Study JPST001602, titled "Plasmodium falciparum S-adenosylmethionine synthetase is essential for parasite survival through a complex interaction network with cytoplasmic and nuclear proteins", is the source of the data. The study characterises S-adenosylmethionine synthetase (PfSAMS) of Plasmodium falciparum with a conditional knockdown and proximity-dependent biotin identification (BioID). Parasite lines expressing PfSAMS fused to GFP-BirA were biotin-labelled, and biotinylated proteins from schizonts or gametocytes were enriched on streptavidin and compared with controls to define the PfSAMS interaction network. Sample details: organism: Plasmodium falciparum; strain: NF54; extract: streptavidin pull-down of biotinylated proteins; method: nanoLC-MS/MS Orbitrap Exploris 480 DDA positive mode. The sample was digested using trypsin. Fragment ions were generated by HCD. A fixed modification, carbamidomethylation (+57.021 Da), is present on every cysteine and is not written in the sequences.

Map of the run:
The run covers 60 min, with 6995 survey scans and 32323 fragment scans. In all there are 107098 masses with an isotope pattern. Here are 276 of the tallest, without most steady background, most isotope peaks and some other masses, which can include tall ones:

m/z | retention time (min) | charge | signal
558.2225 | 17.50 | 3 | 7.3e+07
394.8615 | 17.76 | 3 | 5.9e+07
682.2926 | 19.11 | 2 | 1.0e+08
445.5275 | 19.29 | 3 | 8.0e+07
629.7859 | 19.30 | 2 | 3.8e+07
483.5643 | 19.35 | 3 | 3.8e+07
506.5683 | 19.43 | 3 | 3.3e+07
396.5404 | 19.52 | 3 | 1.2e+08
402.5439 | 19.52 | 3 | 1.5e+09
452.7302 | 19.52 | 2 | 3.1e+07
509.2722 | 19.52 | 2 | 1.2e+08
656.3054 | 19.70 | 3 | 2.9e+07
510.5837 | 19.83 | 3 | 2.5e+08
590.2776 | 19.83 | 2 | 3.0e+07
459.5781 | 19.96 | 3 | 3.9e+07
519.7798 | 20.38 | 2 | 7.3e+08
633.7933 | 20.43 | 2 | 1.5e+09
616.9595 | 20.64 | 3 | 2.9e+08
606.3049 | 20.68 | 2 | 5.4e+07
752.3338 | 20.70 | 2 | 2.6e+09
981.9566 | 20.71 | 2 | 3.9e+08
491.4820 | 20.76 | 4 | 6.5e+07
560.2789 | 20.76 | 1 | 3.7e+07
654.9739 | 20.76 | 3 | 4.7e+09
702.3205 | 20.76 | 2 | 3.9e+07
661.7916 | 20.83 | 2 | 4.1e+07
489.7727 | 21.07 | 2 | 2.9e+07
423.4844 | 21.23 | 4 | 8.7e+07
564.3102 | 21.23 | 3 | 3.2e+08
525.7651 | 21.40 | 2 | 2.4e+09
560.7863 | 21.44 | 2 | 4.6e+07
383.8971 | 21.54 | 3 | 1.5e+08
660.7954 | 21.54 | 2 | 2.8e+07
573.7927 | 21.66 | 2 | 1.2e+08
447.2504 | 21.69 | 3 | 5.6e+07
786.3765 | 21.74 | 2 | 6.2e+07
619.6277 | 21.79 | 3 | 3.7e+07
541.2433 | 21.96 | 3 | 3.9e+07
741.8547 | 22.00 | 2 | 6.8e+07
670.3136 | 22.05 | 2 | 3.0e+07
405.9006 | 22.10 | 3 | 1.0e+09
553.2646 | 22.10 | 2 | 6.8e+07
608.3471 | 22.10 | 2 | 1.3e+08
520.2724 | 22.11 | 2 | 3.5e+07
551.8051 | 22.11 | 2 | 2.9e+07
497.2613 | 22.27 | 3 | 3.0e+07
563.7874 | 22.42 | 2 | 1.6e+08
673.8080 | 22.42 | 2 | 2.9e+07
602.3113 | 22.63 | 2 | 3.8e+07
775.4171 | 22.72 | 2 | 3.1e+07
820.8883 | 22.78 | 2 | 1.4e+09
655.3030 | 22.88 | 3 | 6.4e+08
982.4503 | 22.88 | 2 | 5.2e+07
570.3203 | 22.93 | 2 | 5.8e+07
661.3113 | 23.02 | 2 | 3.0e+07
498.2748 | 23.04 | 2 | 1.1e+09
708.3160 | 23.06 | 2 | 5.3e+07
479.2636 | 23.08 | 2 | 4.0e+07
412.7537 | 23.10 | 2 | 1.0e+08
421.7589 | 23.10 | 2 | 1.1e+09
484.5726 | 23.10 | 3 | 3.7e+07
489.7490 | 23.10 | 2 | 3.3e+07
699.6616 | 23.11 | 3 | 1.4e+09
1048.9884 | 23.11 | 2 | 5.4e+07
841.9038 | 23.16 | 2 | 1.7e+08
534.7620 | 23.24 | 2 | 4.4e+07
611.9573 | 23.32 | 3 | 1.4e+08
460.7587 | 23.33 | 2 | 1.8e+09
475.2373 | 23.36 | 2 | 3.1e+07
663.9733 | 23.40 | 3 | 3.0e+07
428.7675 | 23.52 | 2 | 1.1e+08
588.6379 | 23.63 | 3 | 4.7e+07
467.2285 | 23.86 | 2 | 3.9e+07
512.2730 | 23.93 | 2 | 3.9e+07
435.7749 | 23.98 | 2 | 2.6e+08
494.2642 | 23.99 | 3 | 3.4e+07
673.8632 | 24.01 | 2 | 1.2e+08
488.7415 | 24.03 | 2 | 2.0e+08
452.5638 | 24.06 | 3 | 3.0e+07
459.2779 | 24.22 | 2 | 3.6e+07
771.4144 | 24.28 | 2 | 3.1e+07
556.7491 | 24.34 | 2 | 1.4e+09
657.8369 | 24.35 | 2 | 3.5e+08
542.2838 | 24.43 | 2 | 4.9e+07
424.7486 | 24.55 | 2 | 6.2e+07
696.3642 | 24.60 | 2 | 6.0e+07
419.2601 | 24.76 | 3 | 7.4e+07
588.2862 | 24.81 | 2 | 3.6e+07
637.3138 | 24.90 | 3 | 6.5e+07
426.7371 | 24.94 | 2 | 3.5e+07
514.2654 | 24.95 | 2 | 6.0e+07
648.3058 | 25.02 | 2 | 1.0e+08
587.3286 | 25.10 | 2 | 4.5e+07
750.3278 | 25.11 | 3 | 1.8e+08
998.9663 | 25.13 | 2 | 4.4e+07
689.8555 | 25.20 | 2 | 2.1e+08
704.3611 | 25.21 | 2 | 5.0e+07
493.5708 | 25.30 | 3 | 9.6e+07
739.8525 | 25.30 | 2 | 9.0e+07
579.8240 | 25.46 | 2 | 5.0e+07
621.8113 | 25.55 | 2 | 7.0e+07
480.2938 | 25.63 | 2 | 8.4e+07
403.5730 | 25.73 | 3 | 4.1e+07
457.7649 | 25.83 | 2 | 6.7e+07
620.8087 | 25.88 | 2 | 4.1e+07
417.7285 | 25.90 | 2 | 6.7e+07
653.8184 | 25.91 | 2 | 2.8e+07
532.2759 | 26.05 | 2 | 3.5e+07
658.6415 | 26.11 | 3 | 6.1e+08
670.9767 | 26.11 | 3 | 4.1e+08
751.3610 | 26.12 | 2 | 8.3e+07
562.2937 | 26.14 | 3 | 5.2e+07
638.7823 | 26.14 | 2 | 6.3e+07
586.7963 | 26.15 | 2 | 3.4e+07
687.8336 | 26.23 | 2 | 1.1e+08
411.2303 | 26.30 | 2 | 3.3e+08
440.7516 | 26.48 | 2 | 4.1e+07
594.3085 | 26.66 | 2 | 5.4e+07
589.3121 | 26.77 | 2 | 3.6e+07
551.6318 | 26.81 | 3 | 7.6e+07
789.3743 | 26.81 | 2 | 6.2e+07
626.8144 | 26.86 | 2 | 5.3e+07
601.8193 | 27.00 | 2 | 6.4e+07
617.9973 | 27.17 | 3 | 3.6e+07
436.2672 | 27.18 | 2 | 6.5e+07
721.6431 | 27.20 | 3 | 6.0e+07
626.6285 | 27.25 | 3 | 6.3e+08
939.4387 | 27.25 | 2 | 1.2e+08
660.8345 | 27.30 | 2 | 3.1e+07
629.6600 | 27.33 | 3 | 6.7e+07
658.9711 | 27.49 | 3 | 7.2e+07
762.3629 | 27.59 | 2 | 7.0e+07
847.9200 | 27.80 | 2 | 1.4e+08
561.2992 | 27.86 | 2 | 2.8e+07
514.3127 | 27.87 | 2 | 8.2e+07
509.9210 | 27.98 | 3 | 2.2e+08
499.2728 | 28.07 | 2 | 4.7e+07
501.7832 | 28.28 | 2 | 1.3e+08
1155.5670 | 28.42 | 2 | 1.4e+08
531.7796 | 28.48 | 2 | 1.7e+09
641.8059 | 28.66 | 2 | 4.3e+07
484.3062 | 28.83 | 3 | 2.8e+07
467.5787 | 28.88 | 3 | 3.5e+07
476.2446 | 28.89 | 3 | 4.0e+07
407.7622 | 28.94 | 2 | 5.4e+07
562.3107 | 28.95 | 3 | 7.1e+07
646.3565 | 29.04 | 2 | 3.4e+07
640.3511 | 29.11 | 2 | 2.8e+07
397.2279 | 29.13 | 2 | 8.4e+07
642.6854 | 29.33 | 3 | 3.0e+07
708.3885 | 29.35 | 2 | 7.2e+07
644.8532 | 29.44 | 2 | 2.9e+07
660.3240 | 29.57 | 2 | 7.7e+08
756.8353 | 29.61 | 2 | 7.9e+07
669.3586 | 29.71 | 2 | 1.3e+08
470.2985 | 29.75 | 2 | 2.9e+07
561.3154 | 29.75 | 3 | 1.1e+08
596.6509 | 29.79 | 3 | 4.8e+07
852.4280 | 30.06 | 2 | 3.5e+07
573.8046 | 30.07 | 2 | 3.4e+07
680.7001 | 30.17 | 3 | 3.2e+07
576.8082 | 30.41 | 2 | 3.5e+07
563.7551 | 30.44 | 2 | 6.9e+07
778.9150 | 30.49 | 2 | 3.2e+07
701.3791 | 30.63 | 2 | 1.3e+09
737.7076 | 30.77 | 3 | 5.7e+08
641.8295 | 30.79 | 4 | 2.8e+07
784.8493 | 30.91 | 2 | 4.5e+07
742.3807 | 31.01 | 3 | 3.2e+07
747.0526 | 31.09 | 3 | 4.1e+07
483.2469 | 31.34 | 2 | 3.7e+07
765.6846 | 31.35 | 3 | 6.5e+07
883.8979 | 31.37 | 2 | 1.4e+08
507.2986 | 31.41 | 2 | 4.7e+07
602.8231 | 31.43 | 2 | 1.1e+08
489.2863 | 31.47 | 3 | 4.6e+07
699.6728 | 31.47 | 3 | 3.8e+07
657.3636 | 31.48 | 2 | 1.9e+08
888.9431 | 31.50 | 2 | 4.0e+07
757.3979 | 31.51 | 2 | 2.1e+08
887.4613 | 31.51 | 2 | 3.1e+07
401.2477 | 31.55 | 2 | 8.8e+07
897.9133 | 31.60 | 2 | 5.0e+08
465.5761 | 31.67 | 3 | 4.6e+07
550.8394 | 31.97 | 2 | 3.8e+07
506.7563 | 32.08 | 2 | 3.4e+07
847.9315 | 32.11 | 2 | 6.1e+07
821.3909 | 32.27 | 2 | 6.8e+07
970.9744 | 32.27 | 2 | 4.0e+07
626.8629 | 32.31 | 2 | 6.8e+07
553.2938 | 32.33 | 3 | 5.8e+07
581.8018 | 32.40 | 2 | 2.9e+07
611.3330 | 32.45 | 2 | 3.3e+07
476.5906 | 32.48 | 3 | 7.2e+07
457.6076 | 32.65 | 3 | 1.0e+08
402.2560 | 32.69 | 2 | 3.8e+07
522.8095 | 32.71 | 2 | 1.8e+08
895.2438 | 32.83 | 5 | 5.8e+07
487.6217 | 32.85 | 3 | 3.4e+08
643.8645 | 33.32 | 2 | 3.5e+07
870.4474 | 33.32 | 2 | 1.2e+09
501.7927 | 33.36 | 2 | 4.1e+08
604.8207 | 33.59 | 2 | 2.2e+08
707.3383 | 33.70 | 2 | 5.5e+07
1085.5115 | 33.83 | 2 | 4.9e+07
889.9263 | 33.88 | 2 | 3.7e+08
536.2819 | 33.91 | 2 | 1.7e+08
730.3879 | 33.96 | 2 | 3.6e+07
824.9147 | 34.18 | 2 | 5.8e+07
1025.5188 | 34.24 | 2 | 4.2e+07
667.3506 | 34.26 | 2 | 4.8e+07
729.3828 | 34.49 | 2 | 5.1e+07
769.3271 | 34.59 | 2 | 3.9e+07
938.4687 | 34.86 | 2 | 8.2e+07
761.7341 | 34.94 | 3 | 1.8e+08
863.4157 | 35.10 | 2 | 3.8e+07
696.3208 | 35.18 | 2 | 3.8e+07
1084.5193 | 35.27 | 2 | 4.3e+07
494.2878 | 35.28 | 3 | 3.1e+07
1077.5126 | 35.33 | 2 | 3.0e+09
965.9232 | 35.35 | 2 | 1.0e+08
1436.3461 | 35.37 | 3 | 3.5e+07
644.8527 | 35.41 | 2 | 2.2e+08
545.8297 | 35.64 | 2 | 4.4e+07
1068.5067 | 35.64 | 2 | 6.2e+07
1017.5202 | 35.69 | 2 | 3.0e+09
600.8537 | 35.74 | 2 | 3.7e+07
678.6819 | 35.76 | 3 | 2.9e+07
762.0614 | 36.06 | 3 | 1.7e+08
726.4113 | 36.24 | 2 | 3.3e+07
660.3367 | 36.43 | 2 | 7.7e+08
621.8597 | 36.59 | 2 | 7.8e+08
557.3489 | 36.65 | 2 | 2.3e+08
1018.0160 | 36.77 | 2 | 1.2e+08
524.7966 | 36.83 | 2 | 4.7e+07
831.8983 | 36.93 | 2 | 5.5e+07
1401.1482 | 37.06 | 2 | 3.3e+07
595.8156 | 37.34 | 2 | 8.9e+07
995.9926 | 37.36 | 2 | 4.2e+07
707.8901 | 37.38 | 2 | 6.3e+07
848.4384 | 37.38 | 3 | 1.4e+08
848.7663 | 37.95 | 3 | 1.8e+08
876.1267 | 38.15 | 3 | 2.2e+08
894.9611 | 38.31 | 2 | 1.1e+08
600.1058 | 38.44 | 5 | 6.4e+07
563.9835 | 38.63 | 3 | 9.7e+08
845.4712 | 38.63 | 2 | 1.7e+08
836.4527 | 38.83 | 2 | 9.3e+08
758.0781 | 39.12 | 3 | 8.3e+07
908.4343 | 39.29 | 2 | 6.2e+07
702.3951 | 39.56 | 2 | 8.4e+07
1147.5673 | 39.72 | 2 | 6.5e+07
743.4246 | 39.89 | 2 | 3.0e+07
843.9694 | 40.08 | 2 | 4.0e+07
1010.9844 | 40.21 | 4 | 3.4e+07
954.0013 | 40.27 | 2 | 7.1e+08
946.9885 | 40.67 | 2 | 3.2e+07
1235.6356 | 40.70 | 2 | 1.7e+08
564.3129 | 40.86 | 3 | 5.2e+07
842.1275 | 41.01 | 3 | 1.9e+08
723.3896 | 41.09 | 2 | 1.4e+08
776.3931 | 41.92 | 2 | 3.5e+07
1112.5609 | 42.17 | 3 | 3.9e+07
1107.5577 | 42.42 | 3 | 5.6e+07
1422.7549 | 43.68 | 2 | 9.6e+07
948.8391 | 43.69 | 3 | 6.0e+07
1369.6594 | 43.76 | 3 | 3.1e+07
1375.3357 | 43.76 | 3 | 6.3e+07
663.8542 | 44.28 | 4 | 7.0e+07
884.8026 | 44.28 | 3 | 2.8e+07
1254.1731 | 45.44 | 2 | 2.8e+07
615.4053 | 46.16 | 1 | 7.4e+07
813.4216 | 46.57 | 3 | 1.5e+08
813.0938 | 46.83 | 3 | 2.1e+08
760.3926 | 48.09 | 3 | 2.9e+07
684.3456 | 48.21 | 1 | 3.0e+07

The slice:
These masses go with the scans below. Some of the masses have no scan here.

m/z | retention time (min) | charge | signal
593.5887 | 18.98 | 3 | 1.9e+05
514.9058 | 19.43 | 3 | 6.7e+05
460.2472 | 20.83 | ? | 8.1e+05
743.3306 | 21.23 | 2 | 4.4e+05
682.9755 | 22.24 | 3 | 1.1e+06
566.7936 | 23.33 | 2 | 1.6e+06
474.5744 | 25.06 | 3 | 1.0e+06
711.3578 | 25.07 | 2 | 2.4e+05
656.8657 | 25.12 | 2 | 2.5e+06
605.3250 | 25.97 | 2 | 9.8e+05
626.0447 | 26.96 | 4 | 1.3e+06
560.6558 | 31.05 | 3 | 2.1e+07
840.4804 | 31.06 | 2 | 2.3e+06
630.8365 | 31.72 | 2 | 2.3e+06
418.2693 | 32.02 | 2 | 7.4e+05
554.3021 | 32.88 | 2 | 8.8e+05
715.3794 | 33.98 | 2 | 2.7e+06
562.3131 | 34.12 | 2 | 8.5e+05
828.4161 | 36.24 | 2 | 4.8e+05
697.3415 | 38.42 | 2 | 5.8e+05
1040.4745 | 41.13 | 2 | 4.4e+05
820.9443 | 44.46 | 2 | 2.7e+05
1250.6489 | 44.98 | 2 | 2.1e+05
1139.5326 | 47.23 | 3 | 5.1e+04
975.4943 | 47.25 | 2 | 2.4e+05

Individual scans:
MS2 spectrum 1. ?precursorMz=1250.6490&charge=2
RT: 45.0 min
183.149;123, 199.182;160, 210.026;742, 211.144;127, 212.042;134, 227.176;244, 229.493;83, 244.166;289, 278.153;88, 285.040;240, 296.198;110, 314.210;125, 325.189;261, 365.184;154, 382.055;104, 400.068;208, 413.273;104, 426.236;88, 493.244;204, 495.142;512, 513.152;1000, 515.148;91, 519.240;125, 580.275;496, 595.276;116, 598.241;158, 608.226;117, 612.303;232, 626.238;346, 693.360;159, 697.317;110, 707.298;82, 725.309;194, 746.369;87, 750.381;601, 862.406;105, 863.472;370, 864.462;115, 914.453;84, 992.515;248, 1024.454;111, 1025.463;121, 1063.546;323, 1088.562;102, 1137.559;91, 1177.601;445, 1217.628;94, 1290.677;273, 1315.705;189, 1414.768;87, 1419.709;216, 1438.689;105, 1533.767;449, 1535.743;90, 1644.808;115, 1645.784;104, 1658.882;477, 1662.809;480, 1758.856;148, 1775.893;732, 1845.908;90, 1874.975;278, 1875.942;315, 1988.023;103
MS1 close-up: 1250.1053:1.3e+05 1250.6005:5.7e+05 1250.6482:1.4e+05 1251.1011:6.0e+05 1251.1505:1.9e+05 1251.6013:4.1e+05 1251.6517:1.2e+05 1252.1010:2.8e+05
Peak annotations:
  1658.88 y15
  244.17 y2
  1315.71 y12
  1088.56 y10
  1414.77 y13
  914.45 y17-NH3++
Candidates, best first:
  VMPLNTGEPFVVQDIDAMSVLPK: 60%

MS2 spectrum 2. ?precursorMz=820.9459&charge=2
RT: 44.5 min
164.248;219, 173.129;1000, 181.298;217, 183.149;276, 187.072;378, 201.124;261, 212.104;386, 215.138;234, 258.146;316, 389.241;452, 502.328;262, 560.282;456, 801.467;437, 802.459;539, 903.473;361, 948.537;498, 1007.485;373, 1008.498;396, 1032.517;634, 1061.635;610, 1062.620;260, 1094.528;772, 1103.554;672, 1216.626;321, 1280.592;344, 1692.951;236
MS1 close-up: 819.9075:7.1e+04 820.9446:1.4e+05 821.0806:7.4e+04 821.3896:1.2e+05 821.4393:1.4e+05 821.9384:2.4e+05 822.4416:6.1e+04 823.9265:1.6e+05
Peak annotations:
  173.13 a2
  1061.64 y9
  948.54 y8
  389.24 y3
  801.47 y7
  258.15 y2-H2O
  502.33 y4
  201.12 b2
Candidates, best first:
  SLDTYIFGELILEK: 90%

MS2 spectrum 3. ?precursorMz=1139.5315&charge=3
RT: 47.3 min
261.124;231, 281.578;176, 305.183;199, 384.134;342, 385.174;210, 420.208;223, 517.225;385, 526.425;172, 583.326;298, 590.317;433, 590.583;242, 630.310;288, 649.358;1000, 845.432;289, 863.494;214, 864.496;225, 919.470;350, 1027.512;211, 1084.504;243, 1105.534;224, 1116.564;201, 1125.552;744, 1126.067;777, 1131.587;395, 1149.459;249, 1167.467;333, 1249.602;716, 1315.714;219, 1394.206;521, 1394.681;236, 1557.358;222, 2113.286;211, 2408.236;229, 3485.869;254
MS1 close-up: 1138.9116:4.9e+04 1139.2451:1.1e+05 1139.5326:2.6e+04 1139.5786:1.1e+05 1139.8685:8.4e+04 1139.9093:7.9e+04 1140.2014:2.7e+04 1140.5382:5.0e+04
Peak annotations:
  1125.55 y22++
  1249.60 y12
  590.32 y6
  919.47 y9
  1167.47 b10
  583.33 int. PPAFGI
  1149.46 b10-H2O
  1105.53 y10
  420.21 y4
  1116.56 y22-H2O++
  305.18 y3
Candidates, best first:
  CEDATFQTDVPPAFGIFDGVGSWSLEGIDASK: 60%

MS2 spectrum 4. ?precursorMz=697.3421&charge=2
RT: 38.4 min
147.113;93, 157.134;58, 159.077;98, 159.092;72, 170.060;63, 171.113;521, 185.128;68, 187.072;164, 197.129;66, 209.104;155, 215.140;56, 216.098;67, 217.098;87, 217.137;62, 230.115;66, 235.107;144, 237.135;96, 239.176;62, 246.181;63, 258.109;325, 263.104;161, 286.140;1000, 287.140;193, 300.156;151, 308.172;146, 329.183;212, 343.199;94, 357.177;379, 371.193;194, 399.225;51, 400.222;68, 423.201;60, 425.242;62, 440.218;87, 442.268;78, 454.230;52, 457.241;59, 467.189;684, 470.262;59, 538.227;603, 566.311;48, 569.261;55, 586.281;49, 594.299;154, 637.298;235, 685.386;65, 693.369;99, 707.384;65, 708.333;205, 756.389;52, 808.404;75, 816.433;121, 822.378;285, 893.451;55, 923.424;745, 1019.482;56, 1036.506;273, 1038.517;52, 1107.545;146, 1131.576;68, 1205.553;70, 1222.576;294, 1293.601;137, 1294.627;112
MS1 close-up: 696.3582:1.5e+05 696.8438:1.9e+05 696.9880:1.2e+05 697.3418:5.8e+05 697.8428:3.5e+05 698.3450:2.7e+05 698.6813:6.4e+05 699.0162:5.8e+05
Peak annotations:
  263.10 b2
  235.11 a2
  816.43 y6
  343.20 y5++
  147.11 y1
  1131.58 y9
  685.39 y5
  246.18 y2
Candidates, best first:
  FDSDIMYYIVK: 90%

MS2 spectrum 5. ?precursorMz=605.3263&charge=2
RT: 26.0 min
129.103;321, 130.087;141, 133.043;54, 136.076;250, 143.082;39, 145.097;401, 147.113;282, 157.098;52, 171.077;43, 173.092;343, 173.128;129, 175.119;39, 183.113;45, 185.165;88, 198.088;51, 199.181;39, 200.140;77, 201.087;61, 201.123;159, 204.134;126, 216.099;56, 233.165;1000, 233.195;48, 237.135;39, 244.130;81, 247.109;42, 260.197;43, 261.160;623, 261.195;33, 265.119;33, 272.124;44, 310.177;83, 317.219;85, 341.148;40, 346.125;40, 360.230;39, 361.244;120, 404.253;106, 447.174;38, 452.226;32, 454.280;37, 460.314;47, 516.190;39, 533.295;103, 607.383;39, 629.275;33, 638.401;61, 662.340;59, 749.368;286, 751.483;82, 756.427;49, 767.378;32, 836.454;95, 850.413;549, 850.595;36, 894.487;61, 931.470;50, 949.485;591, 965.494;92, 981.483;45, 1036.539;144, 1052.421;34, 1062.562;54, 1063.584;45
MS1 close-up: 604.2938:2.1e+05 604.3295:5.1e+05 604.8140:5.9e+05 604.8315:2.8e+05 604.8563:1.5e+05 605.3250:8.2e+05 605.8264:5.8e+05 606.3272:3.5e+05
Peak annotations:
  233.17 a2
  261.16 b2
  949.49 y9
  850.41 y8
  129.10 y1-H2O
  749.37 y7
  147.11 y1
  201.12 int. VT
  130.09 y1-NH3
  173.13 int. VT-CO
  204.13 y2
  404.25 y4
  533.30 y5
  317.22 y3
  662.34 y6
  1062.56 y10
  931.47 y9-H2O
  183.11 int. VT-H2O
  346.13 int. SEE
  360.23 b3
  447.17 int. TSEE
Candidates, best first:
  FLVTSEESIGK: 99%
Looks chimeric with: VGDSVIAIHGIK, 2+, precursor 604.86. Ions: b2 157.10, y2 260.20, b3 272.12, y4 454.28, y6 638.40, y7 751.48

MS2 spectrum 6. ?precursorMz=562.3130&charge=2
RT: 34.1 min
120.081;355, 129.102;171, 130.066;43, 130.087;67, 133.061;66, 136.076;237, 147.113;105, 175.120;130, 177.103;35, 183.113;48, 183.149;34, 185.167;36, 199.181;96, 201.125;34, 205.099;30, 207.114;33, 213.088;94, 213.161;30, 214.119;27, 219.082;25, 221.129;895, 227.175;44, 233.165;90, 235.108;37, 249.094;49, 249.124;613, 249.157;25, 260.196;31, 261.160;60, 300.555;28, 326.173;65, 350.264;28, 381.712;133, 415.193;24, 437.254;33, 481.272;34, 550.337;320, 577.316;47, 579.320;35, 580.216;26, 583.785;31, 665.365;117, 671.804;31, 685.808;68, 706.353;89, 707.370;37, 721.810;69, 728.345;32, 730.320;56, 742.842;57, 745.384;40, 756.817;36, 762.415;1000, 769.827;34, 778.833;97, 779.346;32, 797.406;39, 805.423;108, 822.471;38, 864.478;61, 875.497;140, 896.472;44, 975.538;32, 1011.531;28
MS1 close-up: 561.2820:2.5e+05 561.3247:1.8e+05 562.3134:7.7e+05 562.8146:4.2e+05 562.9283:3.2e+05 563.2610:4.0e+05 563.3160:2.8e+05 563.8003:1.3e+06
Peak annotations:
  762.42 y6
  221.13 a2
  249.12 b2
  120.08 immonium F
  550.34 y4
  136.08 immonium Y
  875.50 y7
  381.71 y6++
  175.12 y1
  665.37 y5
  213.09 int. PD
  233.17 int. FI-CO
  326.17 int. IPD
  261.16 int. FI
  745.38 y6-NH3
  185.17 int. IV-CO
  437.25 y3
  213.16 int. IV
Candidates, best first:
  TFIPDIVYR: 99%

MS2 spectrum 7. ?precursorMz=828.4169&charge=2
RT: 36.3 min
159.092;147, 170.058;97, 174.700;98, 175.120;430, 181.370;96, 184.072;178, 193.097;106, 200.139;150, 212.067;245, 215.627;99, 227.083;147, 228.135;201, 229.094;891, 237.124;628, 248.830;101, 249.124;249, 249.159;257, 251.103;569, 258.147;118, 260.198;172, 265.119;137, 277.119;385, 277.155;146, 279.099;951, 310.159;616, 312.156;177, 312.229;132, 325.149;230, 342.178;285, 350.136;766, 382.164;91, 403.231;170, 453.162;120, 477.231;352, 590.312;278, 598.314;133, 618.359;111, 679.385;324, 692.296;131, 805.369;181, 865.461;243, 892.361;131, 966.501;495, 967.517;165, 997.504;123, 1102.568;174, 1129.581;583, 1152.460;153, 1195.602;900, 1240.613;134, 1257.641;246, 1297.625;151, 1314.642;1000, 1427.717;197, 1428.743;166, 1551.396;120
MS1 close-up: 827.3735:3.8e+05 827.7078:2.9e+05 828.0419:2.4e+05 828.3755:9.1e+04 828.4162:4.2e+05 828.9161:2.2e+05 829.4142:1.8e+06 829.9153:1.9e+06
Peak annotations:
  1314.64 y10
  229.09 b2
  1129.58 y8
  966.50 y7
  175.12 y1
  679.39 y5
  342.18 b3
  1257.64 y9
  212.07 b2-NH3
  865.46 y6
  325.15 b3-NH3
  1427.72 y11
  403.23 y3
  1297.63 y10-NH3
  159.09 immonium W
  1240.61 y9-NH3
Candidates, best first:
  NNLGQYTWYIIDR: 99%

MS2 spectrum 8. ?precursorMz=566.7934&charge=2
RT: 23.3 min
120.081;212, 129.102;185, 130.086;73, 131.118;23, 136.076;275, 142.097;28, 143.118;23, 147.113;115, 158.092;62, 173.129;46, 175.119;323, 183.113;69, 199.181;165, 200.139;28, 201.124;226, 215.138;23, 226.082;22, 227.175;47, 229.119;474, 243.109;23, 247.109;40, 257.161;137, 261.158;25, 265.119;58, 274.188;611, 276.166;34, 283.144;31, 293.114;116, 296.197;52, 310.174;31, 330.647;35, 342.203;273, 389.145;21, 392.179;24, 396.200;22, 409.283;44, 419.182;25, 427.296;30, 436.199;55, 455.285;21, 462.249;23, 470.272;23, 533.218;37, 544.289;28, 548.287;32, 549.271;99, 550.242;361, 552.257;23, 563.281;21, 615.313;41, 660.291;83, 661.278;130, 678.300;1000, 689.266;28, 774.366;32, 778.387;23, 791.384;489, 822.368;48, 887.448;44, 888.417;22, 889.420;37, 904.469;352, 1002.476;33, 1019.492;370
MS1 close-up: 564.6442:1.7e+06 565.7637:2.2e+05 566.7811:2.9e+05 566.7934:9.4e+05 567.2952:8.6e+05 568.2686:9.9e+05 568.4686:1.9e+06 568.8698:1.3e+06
Peak annotations:
  678.30 y5
  791.38 y6
  229.12 b2
  1019.49 y8
  550.24 y4
  904.47 y7
  175.12 y1
  342.20 b3
  201.12 a2
  199.18 int. LI-CO
  661.28 y5-NH3
  660.29 y5-H2O
  158.09 y1-NH3
  436.20 y3
  227.18 int. LI
  887.45 y7-NH3
  533.22 y4-NH3
  330.65 y5-H2O++
  276.17 y2
  1002.48 y8-NH3
  427.30 a4
  243.11 int. QN
  396.20 y6++
  455.29 b4
Candidates, best first:
  IDLIQNCTR: 99%

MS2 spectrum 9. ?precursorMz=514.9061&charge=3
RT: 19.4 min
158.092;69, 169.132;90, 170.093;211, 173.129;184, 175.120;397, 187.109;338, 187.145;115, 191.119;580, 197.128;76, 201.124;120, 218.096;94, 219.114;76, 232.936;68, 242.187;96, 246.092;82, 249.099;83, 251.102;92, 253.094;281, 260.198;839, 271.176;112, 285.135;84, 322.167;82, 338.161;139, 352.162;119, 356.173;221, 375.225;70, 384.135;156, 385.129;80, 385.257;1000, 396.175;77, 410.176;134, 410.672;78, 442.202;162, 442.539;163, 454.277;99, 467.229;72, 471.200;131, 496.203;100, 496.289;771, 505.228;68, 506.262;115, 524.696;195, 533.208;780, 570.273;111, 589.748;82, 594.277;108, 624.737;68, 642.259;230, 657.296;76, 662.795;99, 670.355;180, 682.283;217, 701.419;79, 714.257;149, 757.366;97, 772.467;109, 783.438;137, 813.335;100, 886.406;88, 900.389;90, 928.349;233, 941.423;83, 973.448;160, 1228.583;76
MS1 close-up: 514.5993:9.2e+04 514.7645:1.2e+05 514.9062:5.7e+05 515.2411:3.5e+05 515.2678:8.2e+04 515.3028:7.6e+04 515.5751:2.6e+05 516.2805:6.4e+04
Peak annotations:
  260.20 y2
  191.12 a2
  642.26 b11++
  356.17 b3
  442.54 y11+++ iso1
  442.20 y11+++
  973.45 y8
  384.14 int. HMD
  338.16 b3-H2O
  471.20 b4
  352.16 int. HDV
  506.26 y4
  570.27 b5
  594.28 y10++
  662.80 y11++
  757.37 y6
  242.19 y2-H2O
  900.39 b8
  886.41 y7
  322.17 y5++
  657.30 b6
  219.11 b2
  375.23 y3
Candidates, best first:
  AFHDVSENHMDLK: 99%

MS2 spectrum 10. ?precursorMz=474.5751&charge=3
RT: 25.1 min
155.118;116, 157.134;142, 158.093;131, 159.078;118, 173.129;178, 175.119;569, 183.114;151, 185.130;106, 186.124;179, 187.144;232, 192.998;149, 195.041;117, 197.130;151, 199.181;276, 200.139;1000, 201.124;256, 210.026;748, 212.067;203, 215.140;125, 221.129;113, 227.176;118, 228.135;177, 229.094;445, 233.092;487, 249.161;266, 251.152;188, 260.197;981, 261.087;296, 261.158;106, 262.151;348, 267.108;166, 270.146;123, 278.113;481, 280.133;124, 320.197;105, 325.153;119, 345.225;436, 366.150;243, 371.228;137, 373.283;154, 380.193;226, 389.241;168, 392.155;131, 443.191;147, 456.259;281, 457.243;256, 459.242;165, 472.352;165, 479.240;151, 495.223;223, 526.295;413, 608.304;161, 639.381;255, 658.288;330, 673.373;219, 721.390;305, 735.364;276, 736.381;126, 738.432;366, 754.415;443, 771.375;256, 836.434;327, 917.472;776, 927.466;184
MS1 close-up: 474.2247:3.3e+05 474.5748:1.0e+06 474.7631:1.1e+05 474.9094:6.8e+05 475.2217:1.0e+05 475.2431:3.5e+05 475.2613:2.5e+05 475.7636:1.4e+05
Peak annotations:
  260.20 y2
  917.47 y7
  278.11 b2
  754.42 y6
  526.30 y4
  261.09 b2-NH3
  639.38 y5
  380.19 int. LHE
  495.22 int. DLHE
  389.24 y3
  459.24 y7++
  371.23 y3-H2O
  392.16 b3
  320.20 y5++
Candidates, best first:
  YNNIYDLHEIK: 99%

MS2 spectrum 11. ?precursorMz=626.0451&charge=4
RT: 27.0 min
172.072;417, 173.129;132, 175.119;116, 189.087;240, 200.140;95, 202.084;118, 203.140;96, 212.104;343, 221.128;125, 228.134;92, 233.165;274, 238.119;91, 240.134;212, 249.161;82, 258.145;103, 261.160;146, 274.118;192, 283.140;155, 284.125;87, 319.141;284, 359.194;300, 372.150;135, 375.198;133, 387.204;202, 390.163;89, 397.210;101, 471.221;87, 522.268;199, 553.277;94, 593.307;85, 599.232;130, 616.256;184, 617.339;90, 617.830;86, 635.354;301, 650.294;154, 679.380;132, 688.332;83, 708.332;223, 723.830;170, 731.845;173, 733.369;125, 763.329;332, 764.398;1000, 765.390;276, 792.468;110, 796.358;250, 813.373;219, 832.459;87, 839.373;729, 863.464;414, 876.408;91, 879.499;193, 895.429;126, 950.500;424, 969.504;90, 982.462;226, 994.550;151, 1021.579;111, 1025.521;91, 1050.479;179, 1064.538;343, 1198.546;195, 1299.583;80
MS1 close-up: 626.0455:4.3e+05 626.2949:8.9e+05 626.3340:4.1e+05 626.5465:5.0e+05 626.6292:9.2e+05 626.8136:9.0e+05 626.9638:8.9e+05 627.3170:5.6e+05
Peak annotations:
  763.33 b6
  813.37 y13++
  240.13 b2-H2O
  616.26 b5
  731.85 y12++
  599.23 b5-NH3
  733.37 y6
  258.15 b2
  876.41 b7
  969.50 y8
  688.33 y11++
Candidates, best first:
  KEDENFIYSNYEHVETQVEK: 90%

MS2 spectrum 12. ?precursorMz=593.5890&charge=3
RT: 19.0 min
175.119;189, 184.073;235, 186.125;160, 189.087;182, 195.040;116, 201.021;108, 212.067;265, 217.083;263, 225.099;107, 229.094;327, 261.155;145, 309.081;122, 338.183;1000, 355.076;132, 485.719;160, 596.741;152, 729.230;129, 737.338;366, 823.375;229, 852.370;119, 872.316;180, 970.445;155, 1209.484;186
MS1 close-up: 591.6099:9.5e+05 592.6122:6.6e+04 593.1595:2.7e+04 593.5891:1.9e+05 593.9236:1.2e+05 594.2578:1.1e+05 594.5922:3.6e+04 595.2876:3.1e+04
Peak annotations:
  338.18 y2
  737.34 y5
  229.09 b2
  212.07 b2-NH3
  175.12 y1
  1209.48 y9
  596.74 y9-NH3++
  852.37 y6
Candidates, best first:
  NNNNINNEDHFDYR: 90%

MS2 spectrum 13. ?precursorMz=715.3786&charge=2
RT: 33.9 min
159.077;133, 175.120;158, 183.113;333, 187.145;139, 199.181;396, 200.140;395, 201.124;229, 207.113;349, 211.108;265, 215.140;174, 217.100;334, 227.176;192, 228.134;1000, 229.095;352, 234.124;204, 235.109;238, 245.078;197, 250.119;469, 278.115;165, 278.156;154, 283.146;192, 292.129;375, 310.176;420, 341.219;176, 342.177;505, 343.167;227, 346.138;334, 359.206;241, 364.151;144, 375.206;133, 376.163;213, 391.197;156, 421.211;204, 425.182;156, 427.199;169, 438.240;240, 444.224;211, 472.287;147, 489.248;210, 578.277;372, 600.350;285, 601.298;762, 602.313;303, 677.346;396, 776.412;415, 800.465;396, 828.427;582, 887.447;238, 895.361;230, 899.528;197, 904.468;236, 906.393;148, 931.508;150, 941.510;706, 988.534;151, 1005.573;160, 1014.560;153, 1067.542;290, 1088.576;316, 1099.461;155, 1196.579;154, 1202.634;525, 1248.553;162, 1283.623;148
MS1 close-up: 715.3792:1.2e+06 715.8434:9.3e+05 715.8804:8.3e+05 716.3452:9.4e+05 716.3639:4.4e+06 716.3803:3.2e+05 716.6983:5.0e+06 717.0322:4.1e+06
Peak annotations:
  228.13 b2
  601.30 y4
  941.51 y7
  828.43 y6
  1202.63 y9
  342.18 b3
  310.18 y2
  200.14 a2
  1088.58 y8
  211.11 b2-NH3
  438.24 y3
  376.16 int. NNF
  489.25 b4
  421.21 y3-NH3
  341.22 int. LNI
  391.20 int. NIY
  375.21 int. NFL
Candidates, best first:
  INNFLNIYQYK: 99%
Looks chimeric with: DAPDHQELNLDVSLQLPSR, 3+, precursor 716.36. Ions: y1 175.12, y3 359.21, y4 472.29, y5 600.35, y7 800.47, y8 899.53, b8 906.39, y9 1014.56, b11 1248.55

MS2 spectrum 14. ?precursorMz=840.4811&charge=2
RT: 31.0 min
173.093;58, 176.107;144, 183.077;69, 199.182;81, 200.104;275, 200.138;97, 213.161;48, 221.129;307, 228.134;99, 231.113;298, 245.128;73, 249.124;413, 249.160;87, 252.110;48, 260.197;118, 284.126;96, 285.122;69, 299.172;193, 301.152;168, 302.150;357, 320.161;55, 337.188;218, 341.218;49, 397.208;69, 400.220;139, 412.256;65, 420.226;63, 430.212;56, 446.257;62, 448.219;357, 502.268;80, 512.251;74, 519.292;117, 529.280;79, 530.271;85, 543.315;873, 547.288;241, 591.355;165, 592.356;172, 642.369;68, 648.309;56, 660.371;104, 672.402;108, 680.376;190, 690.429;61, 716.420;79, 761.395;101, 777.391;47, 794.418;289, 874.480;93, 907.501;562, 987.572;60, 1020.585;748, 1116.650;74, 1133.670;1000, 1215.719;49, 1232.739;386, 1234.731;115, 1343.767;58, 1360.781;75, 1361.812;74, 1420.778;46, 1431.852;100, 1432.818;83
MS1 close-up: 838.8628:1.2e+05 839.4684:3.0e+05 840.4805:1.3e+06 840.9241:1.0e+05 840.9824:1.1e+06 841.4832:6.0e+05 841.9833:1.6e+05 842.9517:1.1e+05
Peak annotations:
  1133.67 y10
  543.32 y5
  1020.59 y9
  907.50 y8
  249.12 b2
  1232.74 y11
  302.15 b3-H2O
  448.22 b4
  221.13 a2
  231.11 b2-H2O
  794.42 y7
  200.10 int. AQ
  547.29 b5
  299.17 int. AQV
  680.38 y6
  301.15 int. TAQ
  400.22 int. TAQV
  260.20 y2
  519.29 a5
  660.37 b6
  228.13 int. QV
  200.14 int. QV-CO
  284.13 int. PGE
  716.42 y13++
  529.28 b5-H2O
  1116.65 y10-NH3
  397.21 int. PGEI
  642.37 b6-H2O
  412.26 int. AQVI
  420.23 a4
  446.26 y4
  1343.77 y12-NH3
  173.09 int. TA
  430.21 b4-H2O
  320.16 b3
  1215.72 y11-NH3
  341.22 int. QVI
  213.16 int. VI
  252.11 int. NH
  777.39 y7-NH3
Candidates, best first:
  FTAQVIILNHPGEIK: 99%

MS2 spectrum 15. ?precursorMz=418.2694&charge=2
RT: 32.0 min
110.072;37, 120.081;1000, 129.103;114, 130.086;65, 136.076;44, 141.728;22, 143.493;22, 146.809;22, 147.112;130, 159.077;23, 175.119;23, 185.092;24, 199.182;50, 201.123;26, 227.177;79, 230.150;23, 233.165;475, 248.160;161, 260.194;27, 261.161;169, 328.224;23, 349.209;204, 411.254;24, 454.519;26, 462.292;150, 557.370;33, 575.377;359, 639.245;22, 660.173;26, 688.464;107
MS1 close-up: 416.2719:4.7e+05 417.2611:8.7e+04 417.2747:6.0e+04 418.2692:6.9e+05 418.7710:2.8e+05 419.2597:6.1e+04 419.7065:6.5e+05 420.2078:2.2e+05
Peak annotations:
  120.08 immonium F
  233.17 a2
  575.38 y5
  349.21 y3
  261.16 b2
  248.16 y2
  462.29 y4
  147.11 y1
  129.10 y1-H2O
  688.46 y6
  227.18 int. LL
  130.09 y1-NH3
  199.18 int. LL-CO
  557.37 y5-H2O
  328.22 int. LLT
  230.15 y2-H2O
Candidates, best first:
  FLLLTTK: 99%

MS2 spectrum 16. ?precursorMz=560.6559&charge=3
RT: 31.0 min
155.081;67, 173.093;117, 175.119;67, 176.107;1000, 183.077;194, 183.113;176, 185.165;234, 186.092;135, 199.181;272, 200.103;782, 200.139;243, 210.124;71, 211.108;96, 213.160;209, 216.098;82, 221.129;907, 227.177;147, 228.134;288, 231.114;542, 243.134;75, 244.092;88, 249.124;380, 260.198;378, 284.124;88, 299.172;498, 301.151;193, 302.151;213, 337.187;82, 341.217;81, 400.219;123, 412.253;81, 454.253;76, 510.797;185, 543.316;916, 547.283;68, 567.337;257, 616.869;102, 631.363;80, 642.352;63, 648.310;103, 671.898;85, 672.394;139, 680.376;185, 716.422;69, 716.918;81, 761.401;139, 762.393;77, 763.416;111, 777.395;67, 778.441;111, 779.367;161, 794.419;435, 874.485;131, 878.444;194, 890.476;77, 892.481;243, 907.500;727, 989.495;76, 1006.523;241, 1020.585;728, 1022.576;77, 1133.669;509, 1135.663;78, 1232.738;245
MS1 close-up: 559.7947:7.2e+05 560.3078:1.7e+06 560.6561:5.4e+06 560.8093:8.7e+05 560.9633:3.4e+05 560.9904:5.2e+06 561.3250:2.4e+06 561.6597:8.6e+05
The same neutral mass as scan 14, in a different charge state and at about the same time. Recurring here: scan 14's y5, y6, y7, y8, y9, y10, y11 and y13++.
Peak annotations:
  543.32 y5
  221.13 a2
  200.10 int. AQ
  1020.59 y9
  907.50 y8
  231.11 b2-H2O
  1133.67 y10
  299.17 int. AQV
  794.42 y7
  249.12 b2
  260.20 y2
  228.13 int. QV
  199.18 int. II-CO
  567.34 y10++
  1232.74 y11
  200.14 int. QV-CO
  185.17 int. VI-CO
  302.15 b3-H2O
  213.16 int. VI
  301.15 int. TAQ
  510.80 y9++
  680.38 y6
  227.18 int. II
  672.39 y12-NH3++
  400.22 int. TAQV
  173.09 int. TA
  616.87 y11++
  284.12 int. PGE
  671.90 y12-H2O++
  716.92 y13++ iso1
  341.22 int. QVI
  890.48 y8-NH3
  454.25 y8++
  243.13 int. EI
  716.42 y13++
  547.28 b5
  777.40 y7-NH3
  155.08 int. PG
Candidates, best first:
  FTAQVIILNHPGEIK: 99%

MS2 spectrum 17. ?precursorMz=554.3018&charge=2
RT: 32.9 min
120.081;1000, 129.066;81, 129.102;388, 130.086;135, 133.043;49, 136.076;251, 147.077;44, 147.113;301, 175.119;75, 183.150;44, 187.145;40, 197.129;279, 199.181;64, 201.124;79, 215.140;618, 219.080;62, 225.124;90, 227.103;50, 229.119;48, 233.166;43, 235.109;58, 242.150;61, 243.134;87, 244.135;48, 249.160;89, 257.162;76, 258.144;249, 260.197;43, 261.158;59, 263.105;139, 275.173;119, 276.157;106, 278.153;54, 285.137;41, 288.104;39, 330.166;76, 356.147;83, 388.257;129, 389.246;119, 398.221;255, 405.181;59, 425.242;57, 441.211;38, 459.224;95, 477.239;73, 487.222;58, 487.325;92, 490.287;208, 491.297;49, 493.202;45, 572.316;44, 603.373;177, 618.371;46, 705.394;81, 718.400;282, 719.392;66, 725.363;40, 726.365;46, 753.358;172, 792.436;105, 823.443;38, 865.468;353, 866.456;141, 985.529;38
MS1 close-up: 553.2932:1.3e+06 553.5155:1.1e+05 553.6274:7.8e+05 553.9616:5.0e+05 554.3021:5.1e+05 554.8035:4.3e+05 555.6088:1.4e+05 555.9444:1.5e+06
Peak annotations:
  120.08 immonium F
  215.14 a2
  129.10 y1-H2O
  865.47 y7
  147.11 y1
  718.40 y6
  258.14 y2-H2O
  490.29 y4
  603.37 y5
  263.11 int. FD
  130.09 y1-NH3
  276.16 y2
  225.12 b2-H2O
  243.13 b2
  201.12 int. DI-CO
  330.17 int. DIT
  477.24 int. FDIT
  487.22 b4-H2O
  235.11 int. FD-CO
  229.12 int. DI
Candidates, best first:
  EIFDITIEK: 99%
Looks chimeric with: LFHPEEISSMVLQK, 3+, precursor 553.29. Ions: y2 275.17, y3 388.26, b3 398.22, y4 487.33, y6 705.39, b6 753.36, y7 792.44

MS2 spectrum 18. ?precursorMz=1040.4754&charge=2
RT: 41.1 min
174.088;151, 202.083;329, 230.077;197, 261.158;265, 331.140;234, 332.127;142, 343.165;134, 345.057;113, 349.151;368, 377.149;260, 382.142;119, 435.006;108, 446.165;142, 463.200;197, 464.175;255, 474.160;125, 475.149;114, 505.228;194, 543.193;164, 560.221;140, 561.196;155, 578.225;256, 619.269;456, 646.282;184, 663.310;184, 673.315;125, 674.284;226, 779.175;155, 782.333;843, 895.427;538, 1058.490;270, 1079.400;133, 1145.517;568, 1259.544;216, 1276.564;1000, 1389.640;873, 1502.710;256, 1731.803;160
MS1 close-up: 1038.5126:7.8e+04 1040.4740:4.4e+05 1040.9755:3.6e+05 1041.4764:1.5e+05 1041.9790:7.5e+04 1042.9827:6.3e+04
Peak annotations:
  1276.56 y10
  1389.64 y11
  782.33 y6
  1145.52 y9
  895.43 y7
  619.27 y5
  349.15 b3
  202.08 b2
  1058.49 y8
  261.16 y2
  377.15 int. FND
  578.23 b5
  1502.71 y12
  331.14 b3-H2O
  674.28 b6-NH3
  1259.54 y10-NH3
  230.08 int. ND
  463.20 b4
  505.23 y4
  1731.80 y14
  561.20 b5-NH3
  174.09 a2
  332.13 b3-NH3
  446.17 b4-NH3
  560.22 b5-H2O
  343.17 int. NDI
Candidates, best first:
  NSFNDIIMSYIYNDENK: 99%

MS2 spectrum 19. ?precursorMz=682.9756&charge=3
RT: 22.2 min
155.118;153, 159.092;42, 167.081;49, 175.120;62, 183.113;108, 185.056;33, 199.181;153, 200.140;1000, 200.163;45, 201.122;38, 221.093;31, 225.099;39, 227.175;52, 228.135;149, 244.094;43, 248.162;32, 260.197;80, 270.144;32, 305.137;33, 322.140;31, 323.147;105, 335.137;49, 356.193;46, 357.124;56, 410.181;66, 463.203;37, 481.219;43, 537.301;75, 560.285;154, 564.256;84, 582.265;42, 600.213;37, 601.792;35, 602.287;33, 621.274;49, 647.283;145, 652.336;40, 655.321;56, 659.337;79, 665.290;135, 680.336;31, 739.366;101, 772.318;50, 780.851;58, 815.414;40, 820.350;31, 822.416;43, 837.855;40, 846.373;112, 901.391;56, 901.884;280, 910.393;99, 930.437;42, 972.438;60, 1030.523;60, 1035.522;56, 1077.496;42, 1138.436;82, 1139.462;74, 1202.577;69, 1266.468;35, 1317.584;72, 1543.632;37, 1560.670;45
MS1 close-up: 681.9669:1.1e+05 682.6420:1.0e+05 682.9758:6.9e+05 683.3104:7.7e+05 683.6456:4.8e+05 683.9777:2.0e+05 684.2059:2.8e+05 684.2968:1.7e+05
Peak annotations:
  200.14 a2
  901.88 y15-NH3++
  228.14 b2
  846.37 y14++
  739.37 y6
  910.39 y15++
  260.20 y2
  537.30 y4
  1317.58 y11
  1202.58 y10
  1030.52 y8
  780.85 y13++
  901.39 y15-H2O++
  772.32 y13-NH3++
  356.19 b3
  1560.67 y13
  244.09 int. NE
  652.34 y5
  837.86 y14-NH3++
  1543.63 y13-NH3
  601.79 y10++
Candidates, best first:
  NIQMNEDGDKYSDNYIK: 99%

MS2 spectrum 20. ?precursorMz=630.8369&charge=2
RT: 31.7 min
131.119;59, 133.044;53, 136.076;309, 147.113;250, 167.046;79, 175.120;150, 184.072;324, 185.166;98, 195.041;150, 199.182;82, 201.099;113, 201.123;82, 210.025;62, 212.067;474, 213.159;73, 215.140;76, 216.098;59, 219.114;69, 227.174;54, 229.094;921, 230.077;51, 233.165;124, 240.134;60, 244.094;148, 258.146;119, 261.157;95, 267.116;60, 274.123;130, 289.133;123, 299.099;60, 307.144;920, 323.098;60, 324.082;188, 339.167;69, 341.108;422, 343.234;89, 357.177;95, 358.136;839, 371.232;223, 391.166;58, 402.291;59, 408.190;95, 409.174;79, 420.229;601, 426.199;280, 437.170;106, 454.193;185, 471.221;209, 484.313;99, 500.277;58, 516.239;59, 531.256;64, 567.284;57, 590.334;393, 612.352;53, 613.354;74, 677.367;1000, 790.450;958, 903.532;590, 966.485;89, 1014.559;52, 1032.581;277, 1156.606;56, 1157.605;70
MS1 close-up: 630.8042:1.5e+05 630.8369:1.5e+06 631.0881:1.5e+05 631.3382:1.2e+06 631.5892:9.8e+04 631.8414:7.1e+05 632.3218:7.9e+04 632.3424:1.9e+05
Peak annotations:
  677.37 y6
  790.45 y7
  229.09 b2
  307.14 y2
  358.14 b3
  420.23 y3
  903.53 y8
  212.07 b2-NH3
  341.11 b3-NH3
  590.33 y5
  1032.58 y9
  147.11 y1
  371.23 int. LLSG
  471.22 b4
  454.19 b4-NH3
  244.09 int. NE
  274.12 int. IC
  289.13 y2-H2O
  258.15 int. LSG
  201.10 a2
  357.18 int. NEL
  199.18 int. LL-CO
  201.12 int. LS
  339.17 int. NEL-H2O
  240.13 int. LSG-H2O
  216.10 int. NE-CO
  567.28 b5-NH3
  227.17 int. LL
  133.04 immonium C(cam)
  1014.56 y9-H2O
Candidates, best first:
  NNELLSGIICK: 99%

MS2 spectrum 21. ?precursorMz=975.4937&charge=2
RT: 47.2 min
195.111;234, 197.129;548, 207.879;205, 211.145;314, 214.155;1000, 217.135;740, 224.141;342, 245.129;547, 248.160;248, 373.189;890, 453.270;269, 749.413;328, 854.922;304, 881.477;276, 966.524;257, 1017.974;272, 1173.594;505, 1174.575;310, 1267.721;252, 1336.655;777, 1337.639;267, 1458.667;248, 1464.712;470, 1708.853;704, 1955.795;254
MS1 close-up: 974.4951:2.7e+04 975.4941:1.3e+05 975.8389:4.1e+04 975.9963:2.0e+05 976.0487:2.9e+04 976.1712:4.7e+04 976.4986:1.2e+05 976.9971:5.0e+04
Peak annotations:
  214.16 a2
  373.19 int. PFQ
  1336.66 y10
  217.14 int. PF-CO
  1708.85 y13
  245.13 int. PF
  1173.59 y9
  1464.71 y11
  224.14 b2-H2O
  211.15 int. LP
  854.92 y13++
  881.48 y7
  248.16 y2
  1458.67 b11-H2O
Candidates, best first:
  QLPFQYYEFMEILTK: 90%

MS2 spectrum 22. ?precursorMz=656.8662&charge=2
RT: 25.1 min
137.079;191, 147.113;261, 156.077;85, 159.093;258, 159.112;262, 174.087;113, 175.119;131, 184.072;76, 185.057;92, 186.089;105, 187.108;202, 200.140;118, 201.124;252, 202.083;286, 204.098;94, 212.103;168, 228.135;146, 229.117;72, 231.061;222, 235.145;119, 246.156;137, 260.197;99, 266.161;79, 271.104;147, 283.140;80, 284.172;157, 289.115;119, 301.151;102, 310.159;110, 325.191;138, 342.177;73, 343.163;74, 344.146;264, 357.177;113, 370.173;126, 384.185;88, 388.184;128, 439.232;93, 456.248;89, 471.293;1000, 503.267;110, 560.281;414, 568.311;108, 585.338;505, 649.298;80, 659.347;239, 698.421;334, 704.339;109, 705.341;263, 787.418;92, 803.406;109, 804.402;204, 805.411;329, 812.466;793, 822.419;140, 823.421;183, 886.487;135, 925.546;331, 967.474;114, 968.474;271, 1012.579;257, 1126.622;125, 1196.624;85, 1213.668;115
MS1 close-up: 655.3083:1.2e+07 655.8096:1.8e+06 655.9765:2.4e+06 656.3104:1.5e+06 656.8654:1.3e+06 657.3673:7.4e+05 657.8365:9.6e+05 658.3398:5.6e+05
Peak annotations:
  471.29 y4
  812.47 y7
  585.34 y5
  698.42 y6
  925.55 y8
  202.08 int. SN
  159.11 a2
  147.11 y1
  1012.58 y9
  201.12 int. SL
  187.11 b2
  212.10 int. NP
  271.10 int. SNS-H2O
  228.14 int. LN
  388.18 b4
  370.17 b4-H2O
  1126.62 y10
  289.12 int. SNS
  200.14 int. LN-CO
  1213.67 y11
  174.09 int. SN-CO
  568.31 y5-NH3
  301.15 b3
  260.20 y2
  439.23 int. NINP
  1196.62 y11-NH3
  283.14 b3-H2O
  184.07 int. SN-H2O
  342.18 int. NIN
Candidates, best first:
  VSNSLNINPNIK: 99%

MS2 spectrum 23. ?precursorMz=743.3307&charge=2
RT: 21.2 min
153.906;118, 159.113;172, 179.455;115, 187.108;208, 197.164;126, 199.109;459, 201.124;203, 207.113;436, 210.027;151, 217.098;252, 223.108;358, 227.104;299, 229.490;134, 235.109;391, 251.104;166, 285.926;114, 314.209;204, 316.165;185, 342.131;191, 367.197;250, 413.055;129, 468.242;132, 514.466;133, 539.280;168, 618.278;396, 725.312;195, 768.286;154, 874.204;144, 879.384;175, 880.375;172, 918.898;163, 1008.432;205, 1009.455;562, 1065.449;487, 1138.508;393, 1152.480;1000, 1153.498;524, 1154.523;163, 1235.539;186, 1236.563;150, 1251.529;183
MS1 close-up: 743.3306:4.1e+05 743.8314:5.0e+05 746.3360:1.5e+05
Peak annotations:
  1152.48 y12
  1065.45 y11
  207.11 a2
  618.28 y6-H2O
  235.11 b2
  217.10 b2-H2O
  367.20 y3
  187.11 y2-NH3
  1008.43 y10
  316.17 b3-H2O
  1251.53 y13
  879.38 y9
  539.28 y5
  468.24 y4
Candidates, best first:
  FSVSGEGEGD[Dehydrated]ATYGK: 55%
  FSVSGEGE[Dehydrated]GDATYGK: 30%
Positional isomers that this scan does not fully resolve.

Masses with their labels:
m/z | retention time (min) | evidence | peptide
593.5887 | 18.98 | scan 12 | NNNNINNEDHFDYR
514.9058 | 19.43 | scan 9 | AFHDVSENHMDLK
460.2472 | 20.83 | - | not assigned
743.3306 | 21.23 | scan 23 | FSVSGEGEGD[Dehydrated]ATYGK (site uncertain)
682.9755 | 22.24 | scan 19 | NIQMNEDGDKYSDNYIK
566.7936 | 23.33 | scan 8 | IDLIQNCTR
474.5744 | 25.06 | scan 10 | YNNIYDLHEIK
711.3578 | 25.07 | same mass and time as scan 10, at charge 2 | YNNIYDLHEIK
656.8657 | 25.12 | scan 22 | VSNSLNINPNIK
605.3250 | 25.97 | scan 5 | FLVTSEESIGK
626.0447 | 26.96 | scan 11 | KEDENFIYSNYEHVETQVEK
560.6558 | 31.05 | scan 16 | FTAQVIILNHPGEIK
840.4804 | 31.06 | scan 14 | FTAQVIILNHPGEIK
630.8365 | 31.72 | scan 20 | NNELLSGIICK
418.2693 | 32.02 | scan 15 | FLLLTTK
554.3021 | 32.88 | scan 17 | EIFDITIEK
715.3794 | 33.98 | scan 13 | INNFLNIYQYK
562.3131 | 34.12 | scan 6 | TFIPDIVYR
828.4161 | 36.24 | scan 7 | NNLGQYTWYIIDR
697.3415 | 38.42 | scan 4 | FDSDIMYYIVK
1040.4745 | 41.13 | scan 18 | NSFNDIIMSYIYNDENK
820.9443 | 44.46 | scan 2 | SLDTYIFGELILEK
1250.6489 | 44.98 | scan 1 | VMPLNTGEPFVVQDIDAMSVLPK (uncertain)
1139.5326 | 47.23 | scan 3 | CEDATFQTDVPPAFGIFDGVGSWSLEGIDASK (uncertain)
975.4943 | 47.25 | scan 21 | QLPFQYYEFMEILTK